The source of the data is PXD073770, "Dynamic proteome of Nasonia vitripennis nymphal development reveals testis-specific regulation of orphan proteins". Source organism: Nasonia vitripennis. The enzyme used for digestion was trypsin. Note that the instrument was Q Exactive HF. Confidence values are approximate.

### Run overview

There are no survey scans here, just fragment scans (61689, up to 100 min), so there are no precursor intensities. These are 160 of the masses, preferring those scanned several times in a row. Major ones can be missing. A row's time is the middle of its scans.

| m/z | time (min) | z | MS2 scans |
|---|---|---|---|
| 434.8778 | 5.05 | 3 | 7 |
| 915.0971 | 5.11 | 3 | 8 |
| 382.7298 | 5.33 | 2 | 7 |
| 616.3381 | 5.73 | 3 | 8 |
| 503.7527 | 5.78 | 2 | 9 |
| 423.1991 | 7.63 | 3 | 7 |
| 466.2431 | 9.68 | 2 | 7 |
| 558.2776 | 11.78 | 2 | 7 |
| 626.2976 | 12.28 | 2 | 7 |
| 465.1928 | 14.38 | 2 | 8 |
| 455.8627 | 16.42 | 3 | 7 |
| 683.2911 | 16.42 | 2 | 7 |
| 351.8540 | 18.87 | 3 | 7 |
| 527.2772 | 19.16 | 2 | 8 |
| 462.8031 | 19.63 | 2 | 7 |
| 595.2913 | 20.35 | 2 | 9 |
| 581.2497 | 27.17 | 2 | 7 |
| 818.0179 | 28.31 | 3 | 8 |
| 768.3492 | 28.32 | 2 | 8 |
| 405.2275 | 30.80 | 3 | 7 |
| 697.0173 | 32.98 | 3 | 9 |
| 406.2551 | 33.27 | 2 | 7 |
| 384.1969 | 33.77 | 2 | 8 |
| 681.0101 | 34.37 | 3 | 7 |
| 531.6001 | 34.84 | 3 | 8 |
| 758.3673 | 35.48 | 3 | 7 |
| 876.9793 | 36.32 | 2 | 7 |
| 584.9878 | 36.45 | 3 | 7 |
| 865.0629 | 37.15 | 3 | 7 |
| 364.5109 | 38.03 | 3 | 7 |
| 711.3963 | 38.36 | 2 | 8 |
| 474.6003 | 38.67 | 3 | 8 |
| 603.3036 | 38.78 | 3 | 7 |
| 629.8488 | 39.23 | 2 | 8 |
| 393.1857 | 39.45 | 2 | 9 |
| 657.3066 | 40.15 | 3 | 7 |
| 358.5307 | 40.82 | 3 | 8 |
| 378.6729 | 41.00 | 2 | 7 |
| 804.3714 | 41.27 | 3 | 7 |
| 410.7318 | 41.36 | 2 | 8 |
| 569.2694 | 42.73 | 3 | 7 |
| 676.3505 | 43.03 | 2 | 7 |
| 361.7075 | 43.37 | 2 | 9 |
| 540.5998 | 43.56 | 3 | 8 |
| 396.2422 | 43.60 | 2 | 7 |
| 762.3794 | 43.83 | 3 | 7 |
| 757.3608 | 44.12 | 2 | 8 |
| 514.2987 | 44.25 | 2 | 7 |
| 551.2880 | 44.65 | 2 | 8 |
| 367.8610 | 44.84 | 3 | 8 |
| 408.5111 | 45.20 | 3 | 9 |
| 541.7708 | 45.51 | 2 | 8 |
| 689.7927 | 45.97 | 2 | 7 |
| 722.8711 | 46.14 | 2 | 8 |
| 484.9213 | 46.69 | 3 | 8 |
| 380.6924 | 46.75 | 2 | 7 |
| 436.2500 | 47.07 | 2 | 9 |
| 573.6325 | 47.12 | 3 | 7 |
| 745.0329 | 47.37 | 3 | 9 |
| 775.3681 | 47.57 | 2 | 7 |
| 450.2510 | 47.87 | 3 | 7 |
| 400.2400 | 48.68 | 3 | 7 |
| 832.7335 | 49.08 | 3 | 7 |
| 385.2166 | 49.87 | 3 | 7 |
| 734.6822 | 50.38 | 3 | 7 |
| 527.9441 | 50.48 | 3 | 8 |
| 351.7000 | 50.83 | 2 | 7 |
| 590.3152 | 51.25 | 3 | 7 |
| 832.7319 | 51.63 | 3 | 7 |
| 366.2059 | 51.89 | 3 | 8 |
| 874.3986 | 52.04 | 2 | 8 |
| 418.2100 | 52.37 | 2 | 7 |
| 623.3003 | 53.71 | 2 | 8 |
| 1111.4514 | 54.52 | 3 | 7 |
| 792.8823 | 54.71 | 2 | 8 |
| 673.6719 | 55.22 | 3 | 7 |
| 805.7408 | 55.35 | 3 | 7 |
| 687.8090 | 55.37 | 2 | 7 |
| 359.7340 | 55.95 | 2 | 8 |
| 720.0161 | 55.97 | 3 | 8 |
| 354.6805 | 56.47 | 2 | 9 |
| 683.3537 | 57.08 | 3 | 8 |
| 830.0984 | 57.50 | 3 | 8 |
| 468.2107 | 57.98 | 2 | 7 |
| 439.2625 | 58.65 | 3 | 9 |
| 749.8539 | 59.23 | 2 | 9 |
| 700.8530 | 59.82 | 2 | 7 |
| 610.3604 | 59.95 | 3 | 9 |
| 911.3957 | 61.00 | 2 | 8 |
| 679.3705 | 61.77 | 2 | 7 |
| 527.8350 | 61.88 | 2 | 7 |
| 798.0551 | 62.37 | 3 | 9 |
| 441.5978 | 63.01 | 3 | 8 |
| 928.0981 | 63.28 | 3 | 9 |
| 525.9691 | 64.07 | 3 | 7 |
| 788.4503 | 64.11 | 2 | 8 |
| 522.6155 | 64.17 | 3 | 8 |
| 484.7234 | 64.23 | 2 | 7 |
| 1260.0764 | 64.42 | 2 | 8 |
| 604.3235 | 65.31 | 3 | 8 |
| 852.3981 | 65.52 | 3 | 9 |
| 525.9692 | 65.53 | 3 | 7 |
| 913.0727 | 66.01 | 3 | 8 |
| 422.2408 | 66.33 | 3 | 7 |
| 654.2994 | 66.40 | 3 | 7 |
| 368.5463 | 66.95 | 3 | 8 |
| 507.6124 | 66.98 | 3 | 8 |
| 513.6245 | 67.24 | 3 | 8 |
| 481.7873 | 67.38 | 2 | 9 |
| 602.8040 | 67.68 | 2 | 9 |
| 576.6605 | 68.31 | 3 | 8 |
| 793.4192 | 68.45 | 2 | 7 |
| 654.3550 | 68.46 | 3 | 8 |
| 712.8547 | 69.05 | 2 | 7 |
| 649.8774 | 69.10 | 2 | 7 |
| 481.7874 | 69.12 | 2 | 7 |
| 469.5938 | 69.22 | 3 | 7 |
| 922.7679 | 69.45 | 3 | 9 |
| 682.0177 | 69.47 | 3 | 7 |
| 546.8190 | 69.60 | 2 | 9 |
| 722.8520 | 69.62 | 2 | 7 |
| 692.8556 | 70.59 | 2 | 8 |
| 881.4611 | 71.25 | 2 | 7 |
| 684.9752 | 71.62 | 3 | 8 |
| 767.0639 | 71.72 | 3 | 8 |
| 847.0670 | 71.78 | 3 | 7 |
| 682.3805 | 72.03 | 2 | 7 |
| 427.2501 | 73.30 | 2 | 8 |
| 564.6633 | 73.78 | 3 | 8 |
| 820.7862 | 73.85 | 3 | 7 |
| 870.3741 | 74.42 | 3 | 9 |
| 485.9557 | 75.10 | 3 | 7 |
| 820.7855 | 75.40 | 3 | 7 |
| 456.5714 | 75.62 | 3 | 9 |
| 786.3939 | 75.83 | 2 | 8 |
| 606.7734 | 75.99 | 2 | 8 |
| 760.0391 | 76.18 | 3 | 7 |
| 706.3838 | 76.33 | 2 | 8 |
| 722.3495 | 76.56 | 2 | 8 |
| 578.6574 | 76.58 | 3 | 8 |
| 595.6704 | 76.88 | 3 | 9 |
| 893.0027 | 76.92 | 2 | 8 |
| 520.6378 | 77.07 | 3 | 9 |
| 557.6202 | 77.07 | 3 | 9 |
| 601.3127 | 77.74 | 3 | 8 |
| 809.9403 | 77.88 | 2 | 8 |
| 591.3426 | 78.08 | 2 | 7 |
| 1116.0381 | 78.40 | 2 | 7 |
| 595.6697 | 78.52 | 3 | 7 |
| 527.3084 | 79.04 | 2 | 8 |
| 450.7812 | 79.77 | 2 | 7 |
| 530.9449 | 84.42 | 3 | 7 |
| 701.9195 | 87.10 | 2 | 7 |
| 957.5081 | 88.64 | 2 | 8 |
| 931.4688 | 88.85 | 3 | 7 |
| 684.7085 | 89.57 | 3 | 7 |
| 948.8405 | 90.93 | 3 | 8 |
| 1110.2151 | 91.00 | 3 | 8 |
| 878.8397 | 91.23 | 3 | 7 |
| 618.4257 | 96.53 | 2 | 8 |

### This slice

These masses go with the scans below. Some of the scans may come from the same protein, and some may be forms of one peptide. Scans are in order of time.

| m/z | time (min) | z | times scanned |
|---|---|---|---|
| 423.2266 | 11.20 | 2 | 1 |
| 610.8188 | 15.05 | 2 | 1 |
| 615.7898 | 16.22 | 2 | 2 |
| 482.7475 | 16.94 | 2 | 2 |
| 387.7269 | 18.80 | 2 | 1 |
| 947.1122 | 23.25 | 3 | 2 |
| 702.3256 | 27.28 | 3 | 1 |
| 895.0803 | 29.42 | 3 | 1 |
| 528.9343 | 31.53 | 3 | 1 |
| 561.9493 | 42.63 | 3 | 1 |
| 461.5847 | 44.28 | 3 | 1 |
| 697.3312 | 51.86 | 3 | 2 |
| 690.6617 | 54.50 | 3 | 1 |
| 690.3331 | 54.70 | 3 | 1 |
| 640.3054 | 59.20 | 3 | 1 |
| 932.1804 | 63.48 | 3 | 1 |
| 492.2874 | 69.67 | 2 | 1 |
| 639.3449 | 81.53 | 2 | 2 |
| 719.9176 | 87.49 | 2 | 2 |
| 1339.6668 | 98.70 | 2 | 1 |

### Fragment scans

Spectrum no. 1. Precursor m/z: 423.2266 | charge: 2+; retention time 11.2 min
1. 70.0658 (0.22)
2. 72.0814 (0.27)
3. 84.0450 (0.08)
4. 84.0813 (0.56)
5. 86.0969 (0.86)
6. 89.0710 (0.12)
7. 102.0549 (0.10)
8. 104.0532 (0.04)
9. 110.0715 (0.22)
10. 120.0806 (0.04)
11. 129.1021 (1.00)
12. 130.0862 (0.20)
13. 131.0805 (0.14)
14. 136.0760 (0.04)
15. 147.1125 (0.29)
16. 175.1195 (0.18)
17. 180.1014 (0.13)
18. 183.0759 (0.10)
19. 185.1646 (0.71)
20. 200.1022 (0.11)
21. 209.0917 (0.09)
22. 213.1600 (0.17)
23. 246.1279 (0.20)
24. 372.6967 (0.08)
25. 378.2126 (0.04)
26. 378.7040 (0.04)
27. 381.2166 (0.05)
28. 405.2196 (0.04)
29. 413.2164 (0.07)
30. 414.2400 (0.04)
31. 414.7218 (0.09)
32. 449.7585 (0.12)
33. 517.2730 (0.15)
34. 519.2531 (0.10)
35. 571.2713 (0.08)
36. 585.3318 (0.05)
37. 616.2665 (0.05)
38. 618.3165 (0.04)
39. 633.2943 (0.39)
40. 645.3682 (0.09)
Fragment ions: 175.1195: y1; 519.2531: y4; 633.2943: y5; 213.1600: b2; 616.2665: y5-NH3; 185.1646: a2; 414.7218: precursor-NH3^2; 72.0814: Imm-V; 84.0450: Imm-Q-NH3; 86.0969: Imm-L/I
What it could be:
#1 LVNTQDR [90%]

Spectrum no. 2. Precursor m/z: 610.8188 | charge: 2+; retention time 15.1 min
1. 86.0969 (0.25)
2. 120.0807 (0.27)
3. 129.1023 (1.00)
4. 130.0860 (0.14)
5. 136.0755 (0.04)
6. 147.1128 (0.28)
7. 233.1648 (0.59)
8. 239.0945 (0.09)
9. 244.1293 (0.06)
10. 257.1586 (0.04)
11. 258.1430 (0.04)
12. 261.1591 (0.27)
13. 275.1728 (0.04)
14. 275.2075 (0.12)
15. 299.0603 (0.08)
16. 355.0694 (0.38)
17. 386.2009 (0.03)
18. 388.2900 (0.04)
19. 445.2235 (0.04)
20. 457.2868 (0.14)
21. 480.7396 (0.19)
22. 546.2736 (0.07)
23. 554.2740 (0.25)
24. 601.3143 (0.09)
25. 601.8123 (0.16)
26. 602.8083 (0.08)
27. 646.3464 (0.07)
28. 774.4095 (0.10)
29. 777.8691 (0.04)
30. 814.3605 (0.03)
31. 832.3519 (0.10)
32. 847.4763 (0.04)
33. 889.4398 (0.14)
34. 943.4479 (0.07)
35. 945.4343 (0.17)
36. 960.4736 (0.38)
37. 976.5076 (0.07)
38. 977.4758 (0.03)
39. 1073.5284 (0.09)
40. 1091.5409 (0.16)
Fragment ions: 147.1128: y1; 275.1728: y2; 646.3464: y5; 774.4095: y6; 889.4398: y7; 445.2235: y7^2; 960.4736: y8; 480.7396: y8^2; 554.2740: y9^2; 261.1591: b2; 129.1023: y1-H2O; 130.0860: y1-NH3; 257.1586: y2-H2O; 258.1430: y2-NH3; 386.2009: y3-H2O; 943.4479: y8-NH3; 233.1648: a2; 601.8123: precursor-H2O^2; 86.0969: Imm-L/I; 120.0807: Imm-F
What it could be:
#1 LFADQNKEQK [99%]
Probably mixed in: KDEC(+57.02)EGLLKK/2 at m/z 610.32, with 244.1293: b2; 275.2075: y2; 388.2900: y3; 832.3519: b7; 945.4343: b8; 976.5076: y8; 1073.5284: b9; 1091.5409: y9

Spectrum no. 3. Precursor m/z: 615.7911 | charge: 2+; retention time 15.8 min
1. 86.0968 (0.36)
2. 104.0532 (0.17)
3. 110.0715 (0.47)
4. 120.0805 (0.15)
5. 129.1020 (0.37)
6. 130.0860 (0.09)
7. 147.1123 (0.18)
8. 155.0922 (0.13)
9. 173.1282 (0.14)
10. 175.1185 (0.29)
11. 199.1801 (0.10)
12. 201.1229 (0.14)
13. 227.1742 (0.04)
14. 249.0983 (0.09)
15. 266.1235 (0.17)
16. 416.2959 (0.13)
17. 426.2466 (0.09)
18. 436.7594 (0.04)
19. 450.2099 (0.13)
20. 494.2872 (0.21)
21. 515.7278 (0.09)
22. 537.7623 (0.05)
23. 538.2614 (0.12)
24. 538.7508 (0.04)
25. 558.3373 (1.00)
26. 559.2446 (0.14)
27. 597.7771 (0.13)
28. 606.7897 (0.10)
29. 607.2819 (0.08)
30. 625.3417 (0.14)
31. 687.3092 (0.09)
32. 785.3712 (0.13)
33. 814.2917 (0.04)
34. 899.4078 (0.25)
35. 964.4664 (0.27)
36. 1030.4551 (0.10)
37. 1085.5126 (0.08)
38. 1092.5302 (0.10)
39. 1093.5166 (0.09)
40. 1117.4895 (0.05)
Fragment ions: 147.1123: y1; 426.2466: y4; 625.3417: y6; 785.3712: y7; 899.4078: y8; 450.2099: y8^2; 1030.4551: y9; 515.7278: y9^2; 1117.4895: y10; 559.2446: y10^2; 201.1229: b2; 129.1020: y1-H2O; 130.0860: y1-NH3; 173.1282: a2; 606.7897: precursor-H2O^2; 607.2819: precursor-NH3^2; 266.1235: internal QH; 86.0968: Imm-L/I; 104.0532: Imm-M; 110.0715: Imm-H
What it could be:
#1 LSMNC(+57.02)AQHAAK [99%]

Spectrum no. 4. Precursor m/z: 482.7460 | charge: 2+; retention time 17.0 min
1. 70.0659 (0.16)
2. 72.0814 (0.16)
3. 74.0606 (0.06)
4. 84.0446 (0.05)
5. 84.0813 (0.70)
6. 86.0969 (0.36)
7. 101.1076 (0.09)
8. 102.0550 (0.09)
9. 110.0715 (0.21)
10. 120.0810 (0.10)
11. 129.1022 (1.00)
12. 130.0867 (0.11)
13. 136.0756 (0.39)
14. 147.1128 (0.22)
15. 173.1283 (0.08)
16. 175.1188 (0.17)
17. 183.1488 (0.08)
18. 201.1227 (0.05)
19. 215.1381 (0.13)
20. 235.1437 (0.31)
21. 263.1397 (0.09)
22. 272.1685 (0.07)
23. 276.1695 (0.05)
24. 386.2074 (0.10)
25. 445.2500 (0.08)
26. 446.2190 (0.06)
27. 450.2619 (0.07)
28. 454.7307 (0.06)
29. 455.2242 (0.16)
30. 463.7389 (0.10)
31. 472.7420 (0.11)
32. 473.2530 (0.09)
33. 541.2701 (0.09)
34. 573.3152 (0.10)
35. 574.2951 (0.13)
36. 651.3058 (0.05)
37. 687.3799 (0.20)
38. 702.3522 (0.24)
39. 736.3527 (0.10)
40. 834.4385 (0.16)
Fragment ions: none
What it could be: unassigned

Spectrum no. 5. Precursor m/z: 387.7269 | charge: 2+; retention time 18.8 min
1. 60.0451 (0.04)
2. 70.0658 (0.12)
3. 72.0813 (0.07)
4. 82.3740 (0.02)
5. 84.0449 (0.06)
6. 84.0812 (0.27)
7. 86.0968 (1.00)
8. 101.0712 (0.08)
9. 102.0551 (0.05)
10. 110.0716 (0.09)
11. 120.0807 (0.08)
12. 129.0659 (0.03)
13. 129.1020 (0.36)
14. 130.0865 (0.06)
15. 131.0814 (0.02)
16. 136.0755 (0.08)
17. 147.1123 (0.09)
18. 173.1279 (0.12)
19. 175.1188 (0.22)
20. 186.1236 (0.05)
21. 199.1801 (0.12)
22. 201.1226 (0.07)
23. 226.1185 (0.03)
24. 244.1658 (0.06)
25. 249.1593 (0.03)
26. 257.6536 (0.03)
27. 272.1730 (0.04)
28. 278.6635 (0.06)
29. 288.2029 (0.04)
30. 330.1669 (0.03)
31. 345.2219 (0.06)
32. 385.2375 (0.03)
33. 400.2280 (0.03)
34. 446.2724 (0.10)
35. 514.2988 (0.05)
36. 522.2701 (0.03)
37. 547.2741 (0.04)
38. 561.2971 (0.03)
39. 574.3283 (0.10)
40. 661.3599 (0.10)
Fragment ions: 175.1188: y1; 288.2029: y2; 345.2219: y3; 446.2724: y4; 574.3283: y5; 661.3599: y6; 201.1226: b2; 278.6635: y5-H2O^2; 173.1279: a2; 60.0451: Imm-S; 84.0449: Imm-Q-NH3; 86.0968: Imm-L/I; 101.0712: Imm-Q
What it could be:
#1 LSQTGLR [99%]

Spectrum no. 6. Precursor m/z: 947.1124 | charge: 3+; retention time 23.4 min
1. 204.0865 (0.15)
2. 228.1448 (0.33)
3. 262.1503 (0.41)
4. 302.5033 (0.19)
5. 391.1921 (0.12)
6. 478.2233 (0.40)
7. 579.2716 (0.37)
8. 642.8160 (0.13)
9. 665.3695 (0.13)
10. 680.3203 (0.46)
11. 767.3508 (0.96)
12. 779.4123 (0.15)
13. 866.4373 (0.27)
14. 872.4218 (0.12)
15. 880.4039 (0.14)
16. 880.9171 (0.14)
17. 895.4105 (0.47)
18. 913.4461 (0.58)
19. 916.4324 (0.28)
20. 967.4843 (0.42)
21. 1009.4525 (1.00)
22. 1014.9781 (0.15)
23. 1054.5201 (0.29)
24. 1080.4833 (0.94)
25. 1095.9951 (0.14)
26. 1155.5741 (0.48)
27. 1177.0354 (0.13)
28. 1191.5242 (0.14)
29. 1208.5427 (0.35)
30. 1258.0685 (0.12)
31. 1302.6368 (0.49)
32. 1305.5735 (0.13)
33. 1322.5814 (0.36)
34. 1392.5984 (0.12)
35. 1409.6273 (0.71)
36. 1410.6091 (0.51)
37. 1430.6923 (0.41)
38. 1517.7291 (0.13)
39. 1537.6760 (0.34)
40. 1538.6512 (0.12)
Fragment ions: 262.1503: y2; 391.1921: y3; 478.2233: y4; 579.2716: y5; 680.3203: y6; 767.3508: y7; 895.4105: y8; 1009.4525: y9; 1080.4833: y10; 1208.5427: y11; 1322.5814: y12; 1409.6273: y13; 1537.6760: y14; 1258.0685: y24^2; 228.1448: b2; 665.3695: b7; 779.4123: b8; 866.4373: b9; 967.4843: b10; 1054.5201: b11; 1155.5741: b12; 1302.6368: b13; 1430.6923: b14; 1517.7291: b15; 880.4039: b17^2; 1191.5242: y11-NH3; 1305.5735: y12-NH3; 1392.5984: y13-NH3; 642.8160: b13-H2O^2
What it could be:
#1 RAPPATANSTSTFQSNQANQSTTSESR [99%]

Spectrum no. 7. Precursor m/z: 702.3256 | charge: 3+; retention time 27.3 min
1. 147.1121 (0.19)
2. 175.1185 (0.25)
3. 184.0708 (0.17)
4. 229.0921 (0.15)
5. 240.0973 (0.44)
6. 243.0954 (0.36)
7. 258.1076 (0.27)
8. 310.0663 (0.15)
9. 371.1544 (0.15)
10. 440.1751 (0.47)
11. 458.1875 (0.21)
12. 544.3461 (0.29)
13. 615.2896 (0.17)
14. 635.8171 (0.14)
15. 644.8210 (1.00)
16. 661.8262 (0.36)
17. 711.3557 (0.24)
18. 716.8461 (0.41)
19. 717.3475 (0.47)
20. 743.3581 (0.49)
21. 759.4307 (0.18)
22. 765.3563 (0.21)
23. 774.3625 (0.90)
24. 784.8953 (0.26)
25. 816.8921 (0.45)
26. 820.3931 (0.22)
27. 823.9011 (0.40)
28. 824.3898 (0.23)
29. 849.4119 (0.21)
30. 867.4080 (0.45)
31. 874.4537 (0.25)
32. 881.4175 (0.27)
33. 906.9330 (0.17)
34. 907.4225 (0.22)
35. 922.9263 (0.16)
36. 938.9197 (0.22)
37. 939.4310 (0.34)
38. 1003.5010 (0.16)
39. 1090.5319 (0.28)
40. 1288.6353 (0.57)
Fragment ions: none
What it could be: no peptide assigned

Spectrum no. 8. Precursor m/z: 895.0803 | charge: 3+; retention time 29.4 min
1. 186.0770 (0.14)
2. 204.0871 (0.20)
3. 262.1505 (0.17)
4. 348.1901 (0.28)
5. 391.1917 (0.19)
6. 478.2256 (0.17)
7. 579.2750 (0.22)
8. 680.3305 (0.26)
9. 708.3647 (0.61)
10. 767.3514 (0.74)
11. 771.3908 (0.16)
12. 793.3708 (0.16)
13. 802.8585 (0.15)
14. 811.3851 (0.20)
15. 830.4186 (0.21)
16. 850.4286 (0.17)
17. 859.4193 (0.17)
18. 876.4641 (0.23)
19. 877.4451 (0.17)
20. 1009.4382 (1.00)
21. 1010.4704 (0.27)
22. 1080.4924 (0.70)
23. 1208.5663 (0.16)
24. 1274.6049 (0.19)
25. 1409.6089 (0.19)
Relative to scan 6, the neutral mass is about 156.10 Da lighter. Shared peaks include that scan's y4, y5, y6, y7, y9, y10, y11 and y13. Shifted by that mass: that scan's b10 to 811.3851 (b9 here), b14 to 1274.6049 (b13 here).
Fragment ions: 262.1505: y2; 391.1917: y3; 478.2256: y4; 579.2750: y5; 680.3305: y6; 767.3514: y7; 1009.4382: y9; 1080.4924: y10; 1208.5663: y11; 1409.6089: y13; 811.3851: b9; 1274.6049: b13; 793.3708: b9-H2O
What it could be:
#1 APPATANSTSTFQSNQANQSTTSESR [90%]

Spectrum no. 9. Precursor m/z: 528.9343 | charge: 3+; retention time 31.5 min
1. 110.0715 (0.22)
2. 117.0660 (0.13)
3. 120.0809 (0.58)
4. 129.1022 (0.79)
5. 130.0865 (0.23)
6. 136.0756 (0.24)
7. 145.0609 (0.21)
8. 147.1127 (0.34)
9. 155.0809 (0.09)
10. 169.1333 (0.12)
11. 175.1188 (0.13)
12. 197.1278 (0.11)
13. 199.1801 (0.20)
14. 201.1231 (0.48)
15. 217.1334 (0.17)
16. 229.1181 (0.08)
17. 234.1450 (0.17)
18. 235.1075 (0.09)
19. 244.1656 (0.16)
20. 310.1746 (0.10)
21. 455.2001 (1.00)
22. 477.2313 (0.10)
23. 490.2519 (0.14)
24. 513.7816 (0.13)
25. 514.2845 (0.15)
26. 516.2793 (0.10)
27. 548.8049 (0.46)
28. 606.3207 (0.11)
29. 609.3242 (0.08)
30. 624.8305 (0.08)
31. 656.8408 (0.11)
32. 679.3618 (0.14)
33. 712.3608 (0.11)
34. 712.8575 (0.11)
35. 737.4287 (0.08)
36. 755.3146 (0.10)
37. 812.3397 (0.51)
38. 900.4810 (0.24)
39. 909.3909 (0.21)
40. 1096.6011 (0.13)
Fragment ions: 147.1127: y1; 310.1746: y2; 609.3242: y5; 900.4810: y7; 1096.6011: y9; 548.8049: y9^2; 606.3207: y10^2; 656.8408: y11^2; 145.0609: b2; 129.1022: y1-H2O; 130.0865: y1-NH3; 712.3608: y12-NH3^2; 117.0660: a2; 136.0756: Imm-Y; 712.8575: y12-NH3^2 M+1
What it could be:
#1 SGQTDPVYKEGIYK [99%]
Probably mixed in: FPGYDNESK/2 at m/z 528.73, with 234.1450: y2; 477.2313: y4; 755.3146: y6; 812.3397: y7; 909.3909: y8

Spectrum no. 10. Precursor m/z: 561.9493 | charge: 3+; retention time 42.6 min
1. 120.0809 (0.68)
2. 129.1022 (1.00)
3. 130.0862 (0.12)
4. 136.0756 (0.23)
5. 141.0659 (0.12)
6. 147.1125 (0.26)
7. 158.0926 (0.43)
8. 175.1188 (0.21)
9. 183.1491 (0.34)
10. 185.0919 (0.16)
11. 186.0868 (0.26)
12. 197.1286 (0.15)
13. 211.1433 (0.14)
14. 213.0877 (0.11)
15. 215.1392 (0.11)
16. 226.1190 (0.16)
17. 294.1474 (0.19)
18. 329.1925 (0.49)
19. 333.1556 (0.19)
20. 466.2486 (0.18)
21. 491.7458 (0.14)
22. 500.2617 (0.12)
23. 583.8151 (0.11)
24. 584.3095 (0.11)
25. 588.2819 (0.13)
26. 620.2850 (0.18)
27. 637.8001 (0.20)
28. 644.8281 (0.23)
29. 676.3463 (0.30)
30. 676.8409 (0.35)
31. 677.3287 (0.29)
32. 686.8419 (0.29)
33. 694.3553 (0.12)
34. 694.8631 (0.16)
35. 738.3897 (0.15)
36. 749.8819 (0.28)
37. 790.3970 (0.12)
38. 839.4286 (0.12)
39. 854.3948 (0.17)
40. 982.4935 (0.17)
Fragment ions: 175.1188: y1; 329.1925: y3; 466.2486: y4; 854.3948: y7; 982.4935: y8; 491.7458: y8^2; 583.8151: y10^2; 676.3463: y12^2; 749.8819: y13^2; 186.0868: b2; 333.1556: b3; 158.0926: a2; 120.0809: Imm-F
What it could be:
#1 NAFGQAIKDC(+57.02)LHPGR [99%]

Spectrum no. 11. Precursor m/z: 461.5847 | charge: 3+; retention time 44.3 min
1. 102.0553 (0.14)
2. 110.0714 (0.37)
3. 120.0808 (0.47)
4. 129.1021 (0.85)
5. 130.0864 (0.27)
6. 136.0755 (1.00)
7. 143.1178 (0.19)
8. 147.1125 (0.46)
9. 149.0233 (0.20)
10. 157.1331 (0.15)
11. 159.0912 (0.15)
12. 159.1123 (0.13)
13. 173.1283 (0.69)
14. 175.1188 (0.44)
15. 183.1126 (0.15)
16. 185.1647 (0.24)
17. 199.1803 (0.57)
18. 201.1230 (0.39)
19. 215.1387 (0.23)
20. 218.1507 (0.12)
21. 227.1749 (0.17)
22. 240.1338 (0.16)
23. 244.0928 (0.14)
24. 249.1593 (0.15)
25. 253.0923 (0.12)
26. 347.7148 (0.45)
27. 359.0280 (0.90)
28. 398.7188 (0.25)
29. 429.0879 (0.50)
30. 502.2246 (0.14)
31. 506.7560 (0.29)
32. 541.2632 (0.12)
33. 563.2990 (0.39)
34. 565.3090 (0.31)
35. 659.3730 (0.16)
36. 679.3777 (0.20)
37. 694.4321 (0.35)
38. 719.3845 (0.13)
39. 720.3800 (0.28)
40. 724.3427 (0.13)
Fragment ions: 175.1188: y1; 659.3730: y5; 398.7188: y6^2; 506.7560: y8^2; 563.2990: y9^2; 240.1338: b3-H2O; 102.0553: Imm-E; 110.0714: Imm-H
What it could be:
#1 GSILSEHEIIER [90%]

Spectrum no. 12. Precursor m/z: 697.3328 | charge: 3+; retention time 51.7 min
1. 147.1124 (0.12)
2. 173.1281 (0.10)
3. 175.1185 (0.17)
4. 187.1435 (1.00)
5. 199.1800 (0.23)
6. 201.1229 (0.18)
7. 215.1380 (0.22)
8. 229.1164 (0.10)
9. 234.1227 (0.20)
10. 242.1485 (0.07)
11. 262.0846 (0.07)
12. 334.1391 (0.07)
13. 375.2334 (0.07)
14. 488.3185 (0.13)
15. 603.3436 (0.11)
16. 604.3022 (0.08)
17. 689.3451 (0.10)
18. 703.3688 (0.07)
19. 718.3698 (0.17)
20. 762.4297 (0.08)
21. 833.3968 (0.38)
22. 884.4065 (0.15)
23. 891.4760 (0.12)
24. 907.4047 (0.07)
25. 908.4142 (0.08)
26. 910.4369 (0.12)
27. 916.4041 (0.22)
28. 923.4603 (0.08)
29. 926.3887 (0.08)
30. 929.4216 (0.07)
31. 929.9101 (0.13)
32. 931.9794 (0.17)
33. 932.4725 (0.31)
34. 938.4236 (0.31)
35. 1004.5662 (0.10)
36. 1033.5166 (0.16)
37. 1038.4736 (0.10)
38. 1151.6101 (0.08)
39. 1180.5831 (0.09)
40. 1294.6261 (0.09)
Fragment ions: 175.1185: y1; 375.2334: y3; 488.3185: y4; 603.3436: y5; 718.3698: y6; 833.3968: y7; 932.4725: y8; 1033.5166: y9; 1180.5831: y10; 1294.6261: y11; 938.4236: y16^2; 215.1380: b2; 929.4216: y16-H2O^2; 929.9101: y16-NH3^2; 187.1435: a2; 173.1281: internal TV-CO; 201.1229: internal TV; 229.1164: internal LD
What it could be:
#1 TLDSQNHNFTVDDDITVR [99%]

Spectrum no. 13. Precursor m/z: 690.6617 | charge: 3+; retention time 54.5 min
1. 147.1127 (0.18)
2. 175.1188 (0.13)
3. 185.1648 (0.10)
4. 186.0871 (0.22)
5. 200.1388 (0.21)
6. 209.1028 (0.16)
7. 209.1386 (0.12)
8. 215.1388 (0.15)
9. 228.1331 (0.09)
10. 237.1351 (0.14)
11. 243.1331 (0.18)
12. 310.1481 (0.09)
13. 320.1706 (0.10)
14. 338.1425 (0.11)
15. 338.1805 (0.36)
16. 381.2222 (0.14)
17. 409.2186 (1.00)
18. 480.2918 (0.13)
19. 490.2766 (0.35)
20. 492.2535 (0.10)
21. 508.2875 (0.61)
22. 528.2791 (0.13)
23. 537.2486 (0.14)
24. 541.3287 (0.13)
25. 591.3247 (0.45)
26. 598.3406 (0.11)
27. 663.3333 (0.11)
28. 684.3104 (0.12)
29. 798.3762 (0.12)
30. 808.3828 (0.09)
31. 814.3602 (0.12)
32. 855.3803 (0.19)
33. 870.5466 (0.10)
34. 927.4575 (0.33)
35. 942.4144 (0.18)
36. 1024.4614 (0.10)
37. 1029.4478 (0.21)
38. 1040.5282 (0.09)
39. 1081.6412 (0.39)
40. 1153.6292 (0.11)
Fragment ions: 147.1127: y1; 537.2486: y5; 684.3104: y6; 855.3803: y8; 942.4144: y9; 1029.4478: y10; 927.4575: b8; 1040.5282: b9
What it could be:
#1 IGVEHYVEISSGNFSSSEK selected as M+1 [90%]

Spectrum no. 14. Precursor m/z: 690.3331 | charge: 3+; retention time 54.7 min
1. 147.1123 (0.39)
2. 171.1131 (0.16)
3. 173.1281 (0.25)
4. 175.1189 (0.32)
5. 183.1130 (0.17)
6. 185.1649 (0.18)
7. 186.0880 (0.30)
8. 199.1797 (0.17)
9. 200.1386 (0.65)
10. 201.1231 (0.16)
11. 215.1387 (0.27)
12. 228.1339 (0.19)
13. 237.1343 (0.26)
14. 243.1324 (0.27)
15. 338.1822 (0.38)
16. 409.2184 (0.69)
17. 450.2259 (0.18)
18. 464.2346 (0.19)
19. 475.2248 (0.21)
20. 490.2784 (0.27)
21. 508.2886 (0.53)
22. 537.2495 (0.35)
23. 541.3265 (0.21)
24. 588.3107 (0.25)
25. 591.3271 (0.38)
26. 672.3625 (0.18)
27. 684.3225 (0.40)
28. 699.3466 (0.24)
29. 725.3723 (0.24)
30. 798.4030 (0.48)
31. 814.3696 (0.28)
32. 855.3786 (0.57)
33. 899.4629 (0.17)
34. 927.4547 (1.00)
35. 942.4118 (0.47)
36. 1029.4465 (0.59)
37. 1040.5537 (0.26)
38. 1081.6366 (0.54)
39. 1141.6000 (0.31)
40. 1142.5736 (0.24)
Fragment ions: 147.1123: y1; 450.2259: y4; 537.2495: y5; 684.3225: y6; 855.3786: y8; 942.4118: y9; 1029.4465: y10; 171.1131: b2; 699.3466: b6; 798.4030: b7; 927.4547: b8; 464.2346: b8^2; 1040.5537: b9; 899.4629: a8
What it could be:
#1 IGVEHYVEISSGNFSSSEK [99%]

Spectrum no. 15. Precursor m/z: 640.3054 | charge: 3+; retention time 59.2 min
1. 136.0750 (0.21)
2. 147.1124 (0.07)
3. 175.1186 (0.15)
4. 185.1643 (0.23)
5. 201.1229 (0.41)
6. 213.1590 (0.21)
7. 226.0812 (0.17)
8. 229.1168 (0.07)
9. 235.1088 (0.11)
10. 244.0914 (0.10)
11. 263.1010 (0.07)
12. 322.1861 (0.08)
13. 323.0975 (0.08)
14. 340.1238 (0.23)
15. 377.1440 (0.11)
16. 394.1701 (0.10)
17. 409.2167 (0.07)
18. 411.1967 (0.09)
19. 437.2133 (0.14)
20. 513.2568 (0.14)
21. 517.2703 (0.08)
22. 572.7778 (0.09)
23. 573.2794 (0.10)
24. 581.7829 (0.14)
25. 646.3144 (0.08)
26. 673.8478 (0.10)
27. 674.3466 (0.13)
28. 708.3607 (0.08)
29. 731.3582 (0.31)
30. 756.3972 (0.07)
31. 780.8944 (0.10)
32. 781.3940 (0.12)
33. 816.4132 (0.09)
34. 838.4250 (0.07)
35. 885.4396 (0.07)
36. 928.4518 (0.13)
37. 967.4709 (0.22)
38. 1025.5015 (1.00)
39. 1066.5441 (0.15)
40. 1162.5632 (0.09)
Fragment ions: none
What it could be: unassigned

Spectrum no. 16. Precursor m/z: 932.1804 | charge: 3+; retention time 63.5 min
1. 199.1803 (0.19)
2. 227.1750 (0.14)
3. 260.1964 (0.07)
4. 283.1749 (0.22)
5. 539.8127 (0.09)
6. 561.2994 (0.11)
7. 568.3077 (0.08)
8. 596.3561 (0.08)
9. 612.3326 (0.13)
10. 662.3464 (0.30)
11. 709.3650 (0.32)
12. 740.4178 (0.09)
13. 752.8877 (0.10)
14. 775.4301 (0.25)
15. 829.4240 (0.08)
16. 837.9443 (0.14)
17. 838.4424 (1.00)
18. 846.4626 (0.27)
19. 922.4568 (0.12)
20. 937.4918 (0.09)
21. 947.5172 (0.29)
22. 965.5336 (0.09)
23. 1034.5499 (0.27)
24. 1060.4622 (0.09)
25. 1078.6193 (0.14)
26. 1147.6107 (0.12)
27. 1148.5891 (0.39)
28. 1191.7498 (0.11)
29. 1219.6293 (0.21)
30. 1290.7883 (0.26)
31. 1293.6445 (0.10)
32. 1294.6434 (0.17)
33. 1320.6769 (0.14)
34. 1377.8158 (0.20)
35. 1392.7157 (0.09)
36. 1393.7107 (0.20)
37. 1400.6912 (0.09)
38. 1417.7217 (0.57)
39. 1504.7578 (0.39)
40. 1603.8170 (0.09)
Fragment ions: 561.2994: y5; 662.3464: y6; 775.4301: y7; 846.4626: y8; 947.5172: y9; 1034.5499: y10; 1148.5891: y11; 1219.6293: y12; 1320.6769: y13; 1417.7217: y14; 709.3650: y14^2; 1504.7578: y15; 752.8877: y15^2; 1603.8170: y16; 227.1750: b2; 612.3326: b5; 740.4178: b6; 965.5336: b8; 1078.6193: b9; 539.8127: b9^2; 596.3561: b10^2; 1290.7883: b11; 1377.8158: b12; 1400.6912: y14-NH3; 1147.6107: y22-NH3^2; 199.1803: a2
What it could be:
#1 LIEQQKPQLLVSPTANSTAITASVER [99%]

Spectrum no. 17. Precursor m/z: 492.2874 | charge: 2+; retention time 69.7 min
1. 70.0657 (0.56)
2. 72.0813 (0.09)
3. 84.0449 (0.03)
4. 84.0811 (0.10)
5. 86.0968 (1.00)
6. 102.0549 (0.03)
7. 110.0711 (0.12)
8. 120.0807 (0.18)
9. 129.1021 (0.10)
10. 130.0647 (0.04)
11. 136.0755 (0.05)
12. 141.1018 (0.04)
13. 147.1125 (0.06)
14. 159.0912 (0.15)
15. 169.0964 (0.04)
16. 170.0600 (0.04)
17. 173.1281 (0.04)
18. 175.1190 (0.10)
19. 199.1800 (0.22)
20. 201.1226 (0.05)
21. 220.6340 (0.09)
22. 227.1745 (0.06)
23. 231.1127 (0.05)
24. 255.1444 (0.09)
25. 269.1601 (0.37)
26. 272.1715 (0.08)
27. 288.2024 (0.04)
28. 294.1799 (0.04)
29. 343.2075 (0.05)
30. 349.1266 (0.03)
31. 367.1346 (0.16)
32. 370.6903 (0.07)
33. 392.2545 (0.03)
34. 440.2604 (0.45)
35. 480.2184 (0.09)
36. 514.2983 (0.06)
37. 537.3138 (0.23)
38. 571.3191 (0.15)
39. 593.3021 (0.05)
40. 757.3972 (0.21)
Fragment ions: 175.1190: y1; 288.2024: y2; 514.2983: y4; 571.3191: y5; 757.3972: y6; 227.1745: b2; 370.6903: y6-NH3^2; 199.1800: a2; 70.0657: Imm-P; 84.0449: Imm-E-H2O; 86.0968: Imm-L/I; 102.0549: Imm-E; 159.0912: Imm-W
What it could be:
#1 LLWGPELR [99%]

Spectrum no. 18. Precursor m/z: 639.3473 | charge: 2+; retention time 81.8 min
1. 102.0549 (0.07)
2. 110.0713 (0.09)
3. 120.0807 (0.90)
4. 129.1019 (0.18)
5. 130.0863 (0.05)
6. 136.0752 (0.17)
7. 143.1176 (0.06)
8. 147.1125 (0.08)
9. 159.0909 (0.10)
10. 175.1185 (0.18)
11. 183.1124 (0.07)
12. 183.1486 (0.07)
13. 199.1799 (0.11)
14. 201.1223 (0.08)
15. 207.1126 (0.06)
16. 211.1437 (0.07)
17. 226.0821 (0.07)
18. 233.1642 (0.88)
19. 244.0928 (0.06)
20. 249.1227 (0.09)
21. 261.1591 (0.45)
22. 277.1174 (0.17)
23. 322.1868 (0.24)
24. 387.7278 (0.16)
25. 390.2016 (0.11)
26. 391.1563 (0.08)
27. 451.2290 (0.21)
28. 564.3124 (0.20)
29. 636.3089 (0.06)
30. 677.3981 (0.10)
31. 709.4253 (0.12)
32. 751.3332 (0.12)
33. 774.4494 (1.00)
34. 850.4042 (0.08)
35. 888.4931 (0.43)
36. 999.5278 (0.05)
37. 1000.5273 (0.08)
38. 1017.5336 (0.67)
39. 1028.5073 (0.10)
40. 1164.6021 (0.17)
Fragment ions: 175.1185: y1; 322.1868: y2; 451.2290: y3; 564.3124: y4; 677.3981: y5; 774.4494: y6; 387.7278: y6^2; 888.4931: y7; 1017.5336: y8; 1164.6021: y9; 261.1591: b2; 390.2016: b3; 999.5278: y8-H2O; 233.1642: a2; 183.1486: internal PL-CO; 211.1437: internal PL; 226.0821: internal EN-H2O; 244.0928: internal EN; 249.1227: internal FE-CO; 277.1174: internal FE; 102.0549: Imm-E; 120.0807: Imm-F
What it could be:
#1 IFENPLIEFR [99%]
Probably mixed in: KGPVDLVLSC(+57.02)VDNFEAR/3 at m/z 640.33, with 636.3089: y5; 709.4253: b7; 751.3332: y6; 850.4042: y7

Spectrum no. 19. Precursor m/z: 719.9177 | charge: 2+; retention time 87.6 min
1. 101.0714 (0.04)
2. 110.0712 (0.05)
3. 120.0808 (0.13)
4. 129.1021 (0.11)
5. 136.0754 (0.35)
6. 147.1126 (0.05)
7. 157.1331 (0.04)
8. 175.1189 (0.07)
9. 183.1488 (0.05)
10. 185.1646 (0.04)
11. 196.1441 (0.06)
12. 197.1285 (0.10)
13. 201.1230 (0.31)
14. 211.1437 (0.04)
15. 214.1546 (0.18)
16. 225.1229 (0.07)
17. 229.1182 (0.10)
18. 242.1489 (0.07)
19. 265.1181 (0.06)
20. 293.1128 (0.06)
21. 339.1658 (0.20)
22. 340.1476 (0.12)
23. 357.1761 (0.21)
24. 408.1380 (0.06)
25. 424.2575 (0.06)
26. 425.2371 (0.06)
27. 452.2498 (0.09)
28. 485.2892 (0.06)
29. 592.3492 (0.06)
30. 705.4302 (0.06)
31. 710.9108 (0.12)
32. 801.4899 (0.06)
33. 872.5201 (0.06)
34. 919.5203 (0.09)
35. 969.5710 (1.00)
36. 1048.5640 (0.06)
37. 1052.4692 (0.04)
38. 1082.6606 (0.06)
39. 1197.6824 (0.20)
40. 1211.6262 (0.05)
Fragment ions: 175.1189: y1; 872.5201: y8; 969.5710: y9; 485.2892: y9^2; 1082.6606: y10; 1197.6824: y11; 242.1489: b2; 357.1761: b3; 225.1229: b2-NH3; 339.1658: b3-H2O; 340.1476: b3-NH3; 452.2498: b4-H2O; 101.0714: a1; 214.1546: a2; 710.9108: precursor-H2O^2; 183.1488: internal IP-CO; 201.1230: internal TV; 211.1437: internal IP; 229.1182: internal ID
What it could be:
#1 QIDIPATVEALLR [99%]

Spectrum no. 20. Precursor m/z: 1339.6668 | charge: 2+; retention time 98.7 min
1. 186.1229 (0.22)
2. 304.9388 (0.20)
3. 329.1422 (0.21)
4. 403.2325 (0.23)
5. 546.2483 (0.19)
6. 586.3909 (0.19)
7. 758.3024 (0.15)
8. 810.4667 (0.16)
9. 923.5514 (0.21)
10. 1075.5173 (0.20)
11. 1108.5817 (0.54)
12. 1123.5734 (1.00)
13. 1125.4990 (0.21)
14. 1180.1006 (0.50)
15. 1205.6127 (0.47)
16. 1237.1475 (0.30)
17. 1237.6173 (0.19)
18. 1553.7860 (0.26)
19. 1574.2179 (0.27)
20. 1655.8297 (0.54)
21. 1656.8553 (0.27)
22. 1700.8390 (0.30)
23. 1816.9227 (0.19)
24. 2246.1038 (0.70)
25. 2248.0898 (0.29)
Fragment ions: none
What it could be: none found

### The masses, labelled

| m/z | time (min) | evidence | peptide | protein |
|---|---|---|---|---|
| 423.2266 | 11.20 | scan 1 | LVNTQDR | Large proline-rich protein BAG6 (A0A7M7LRV1) |
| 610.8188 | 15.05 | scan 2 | LFADQNKEQK | Large proline-rich protein BAG6 (A0A7M7LRV1) |
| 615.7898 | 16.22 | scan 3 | LSMNC(+57.02)AQHAAK | NAD-dependent epimerase/dehydratase domain-containing protein (A0A7M7T8V4) |
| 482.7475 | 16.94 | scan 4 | unlabelled | - |
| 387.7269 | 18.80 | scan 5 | LSQTGLR | hydroxymethylglutaryl-CoA lyase (A0A7M7G7W0) |
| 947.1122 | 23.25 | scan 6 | RAPPATANSTSTFQSNQANQSTTSESR | Large proline-rich protein BAG6 (A0A7M7LRV1) |
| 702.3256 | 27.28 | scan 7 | unlabelled | - |
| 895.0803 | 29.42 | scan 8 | APPATANSTSTFQSNQANQSTTSESR | Large proline-rich protein BAG6 (A0A7M7LRV1) |
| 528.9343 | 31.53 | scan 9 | SGQTDPVYKEGIYK | NAD-dependent epimerase/dehydratase domain-containing protein (A0A7M7T8V4) |
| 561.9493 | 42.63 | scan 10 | NAFGQAIKDC(+57.02)LHPGR | Large proline-rich protein BAG6 (A0A7M7LRV1) |
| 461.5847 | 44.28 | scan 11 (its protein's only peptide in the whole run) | GSILSEHEIIER | NADPH-dependent diflavin oxidoreductase 1 (A0A7M7TAC2) (rests on one peptide) |
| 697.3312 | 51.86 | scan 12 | TLDSQNHNFTVDDDITVR | Large proline-rich protein BAG6 (A0A7M7LRV1) |
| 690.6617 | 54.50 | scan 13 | IGVEHYVEISSGNFSSSEK selected as M+1 | NAD-dependent epimerase/dehydratase domain-containing protein (A0A7M7T8V4) |
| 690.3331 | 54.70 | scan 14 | IGVEHYVEISSGNFSSSEK | NAD-dependent epimerase/dehydratase domain-containing protein (A0A7M7T8V4) |
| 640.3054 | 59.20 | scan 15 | unlabelled | - |
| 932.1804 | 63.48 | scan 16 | LIEQQKPQLLVSPTANSTAITASVER | Large proline-rich protein BAG6 (A0A7M7LRV1) |
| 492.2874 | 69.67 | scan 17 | LLWGPELR | NAD-dependent epimerase/dehydratase domain-containing protein (A0A7M7T8V4) |
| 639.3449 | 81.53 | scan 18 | IFENPLIEFR | NAD-dependent epimerase/dehydratase domain-containing protein (A0A7M7T8V4) |
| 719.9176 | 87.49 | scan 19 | QIDIPATVEALLR | Large proline-rich protein BAG6 (A0A7M7LRV1) |
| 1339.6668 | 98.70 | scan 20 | unlabelled | - |

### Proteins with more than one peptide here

- Scans 1, 2, 6, 8, 10, 12, 16 and 19: 8 peptides of Large proline-rich protein BAG6 (A0A7M7LRV1). These scans cover residues 8-25, 346-352, 665-691, 853-865, 1113-1138, 1167-1181 and 1199-1208 of its 1221 residues.
- Scans 3, 9, 13, 14, 17 and 18: 5 peptides of NAD-dependent epimerase/dehydratase domain-containing protein (A0A7M7T8V4). These scans cover residues 59-68, 100-143 and 213-220 of its 374 residues.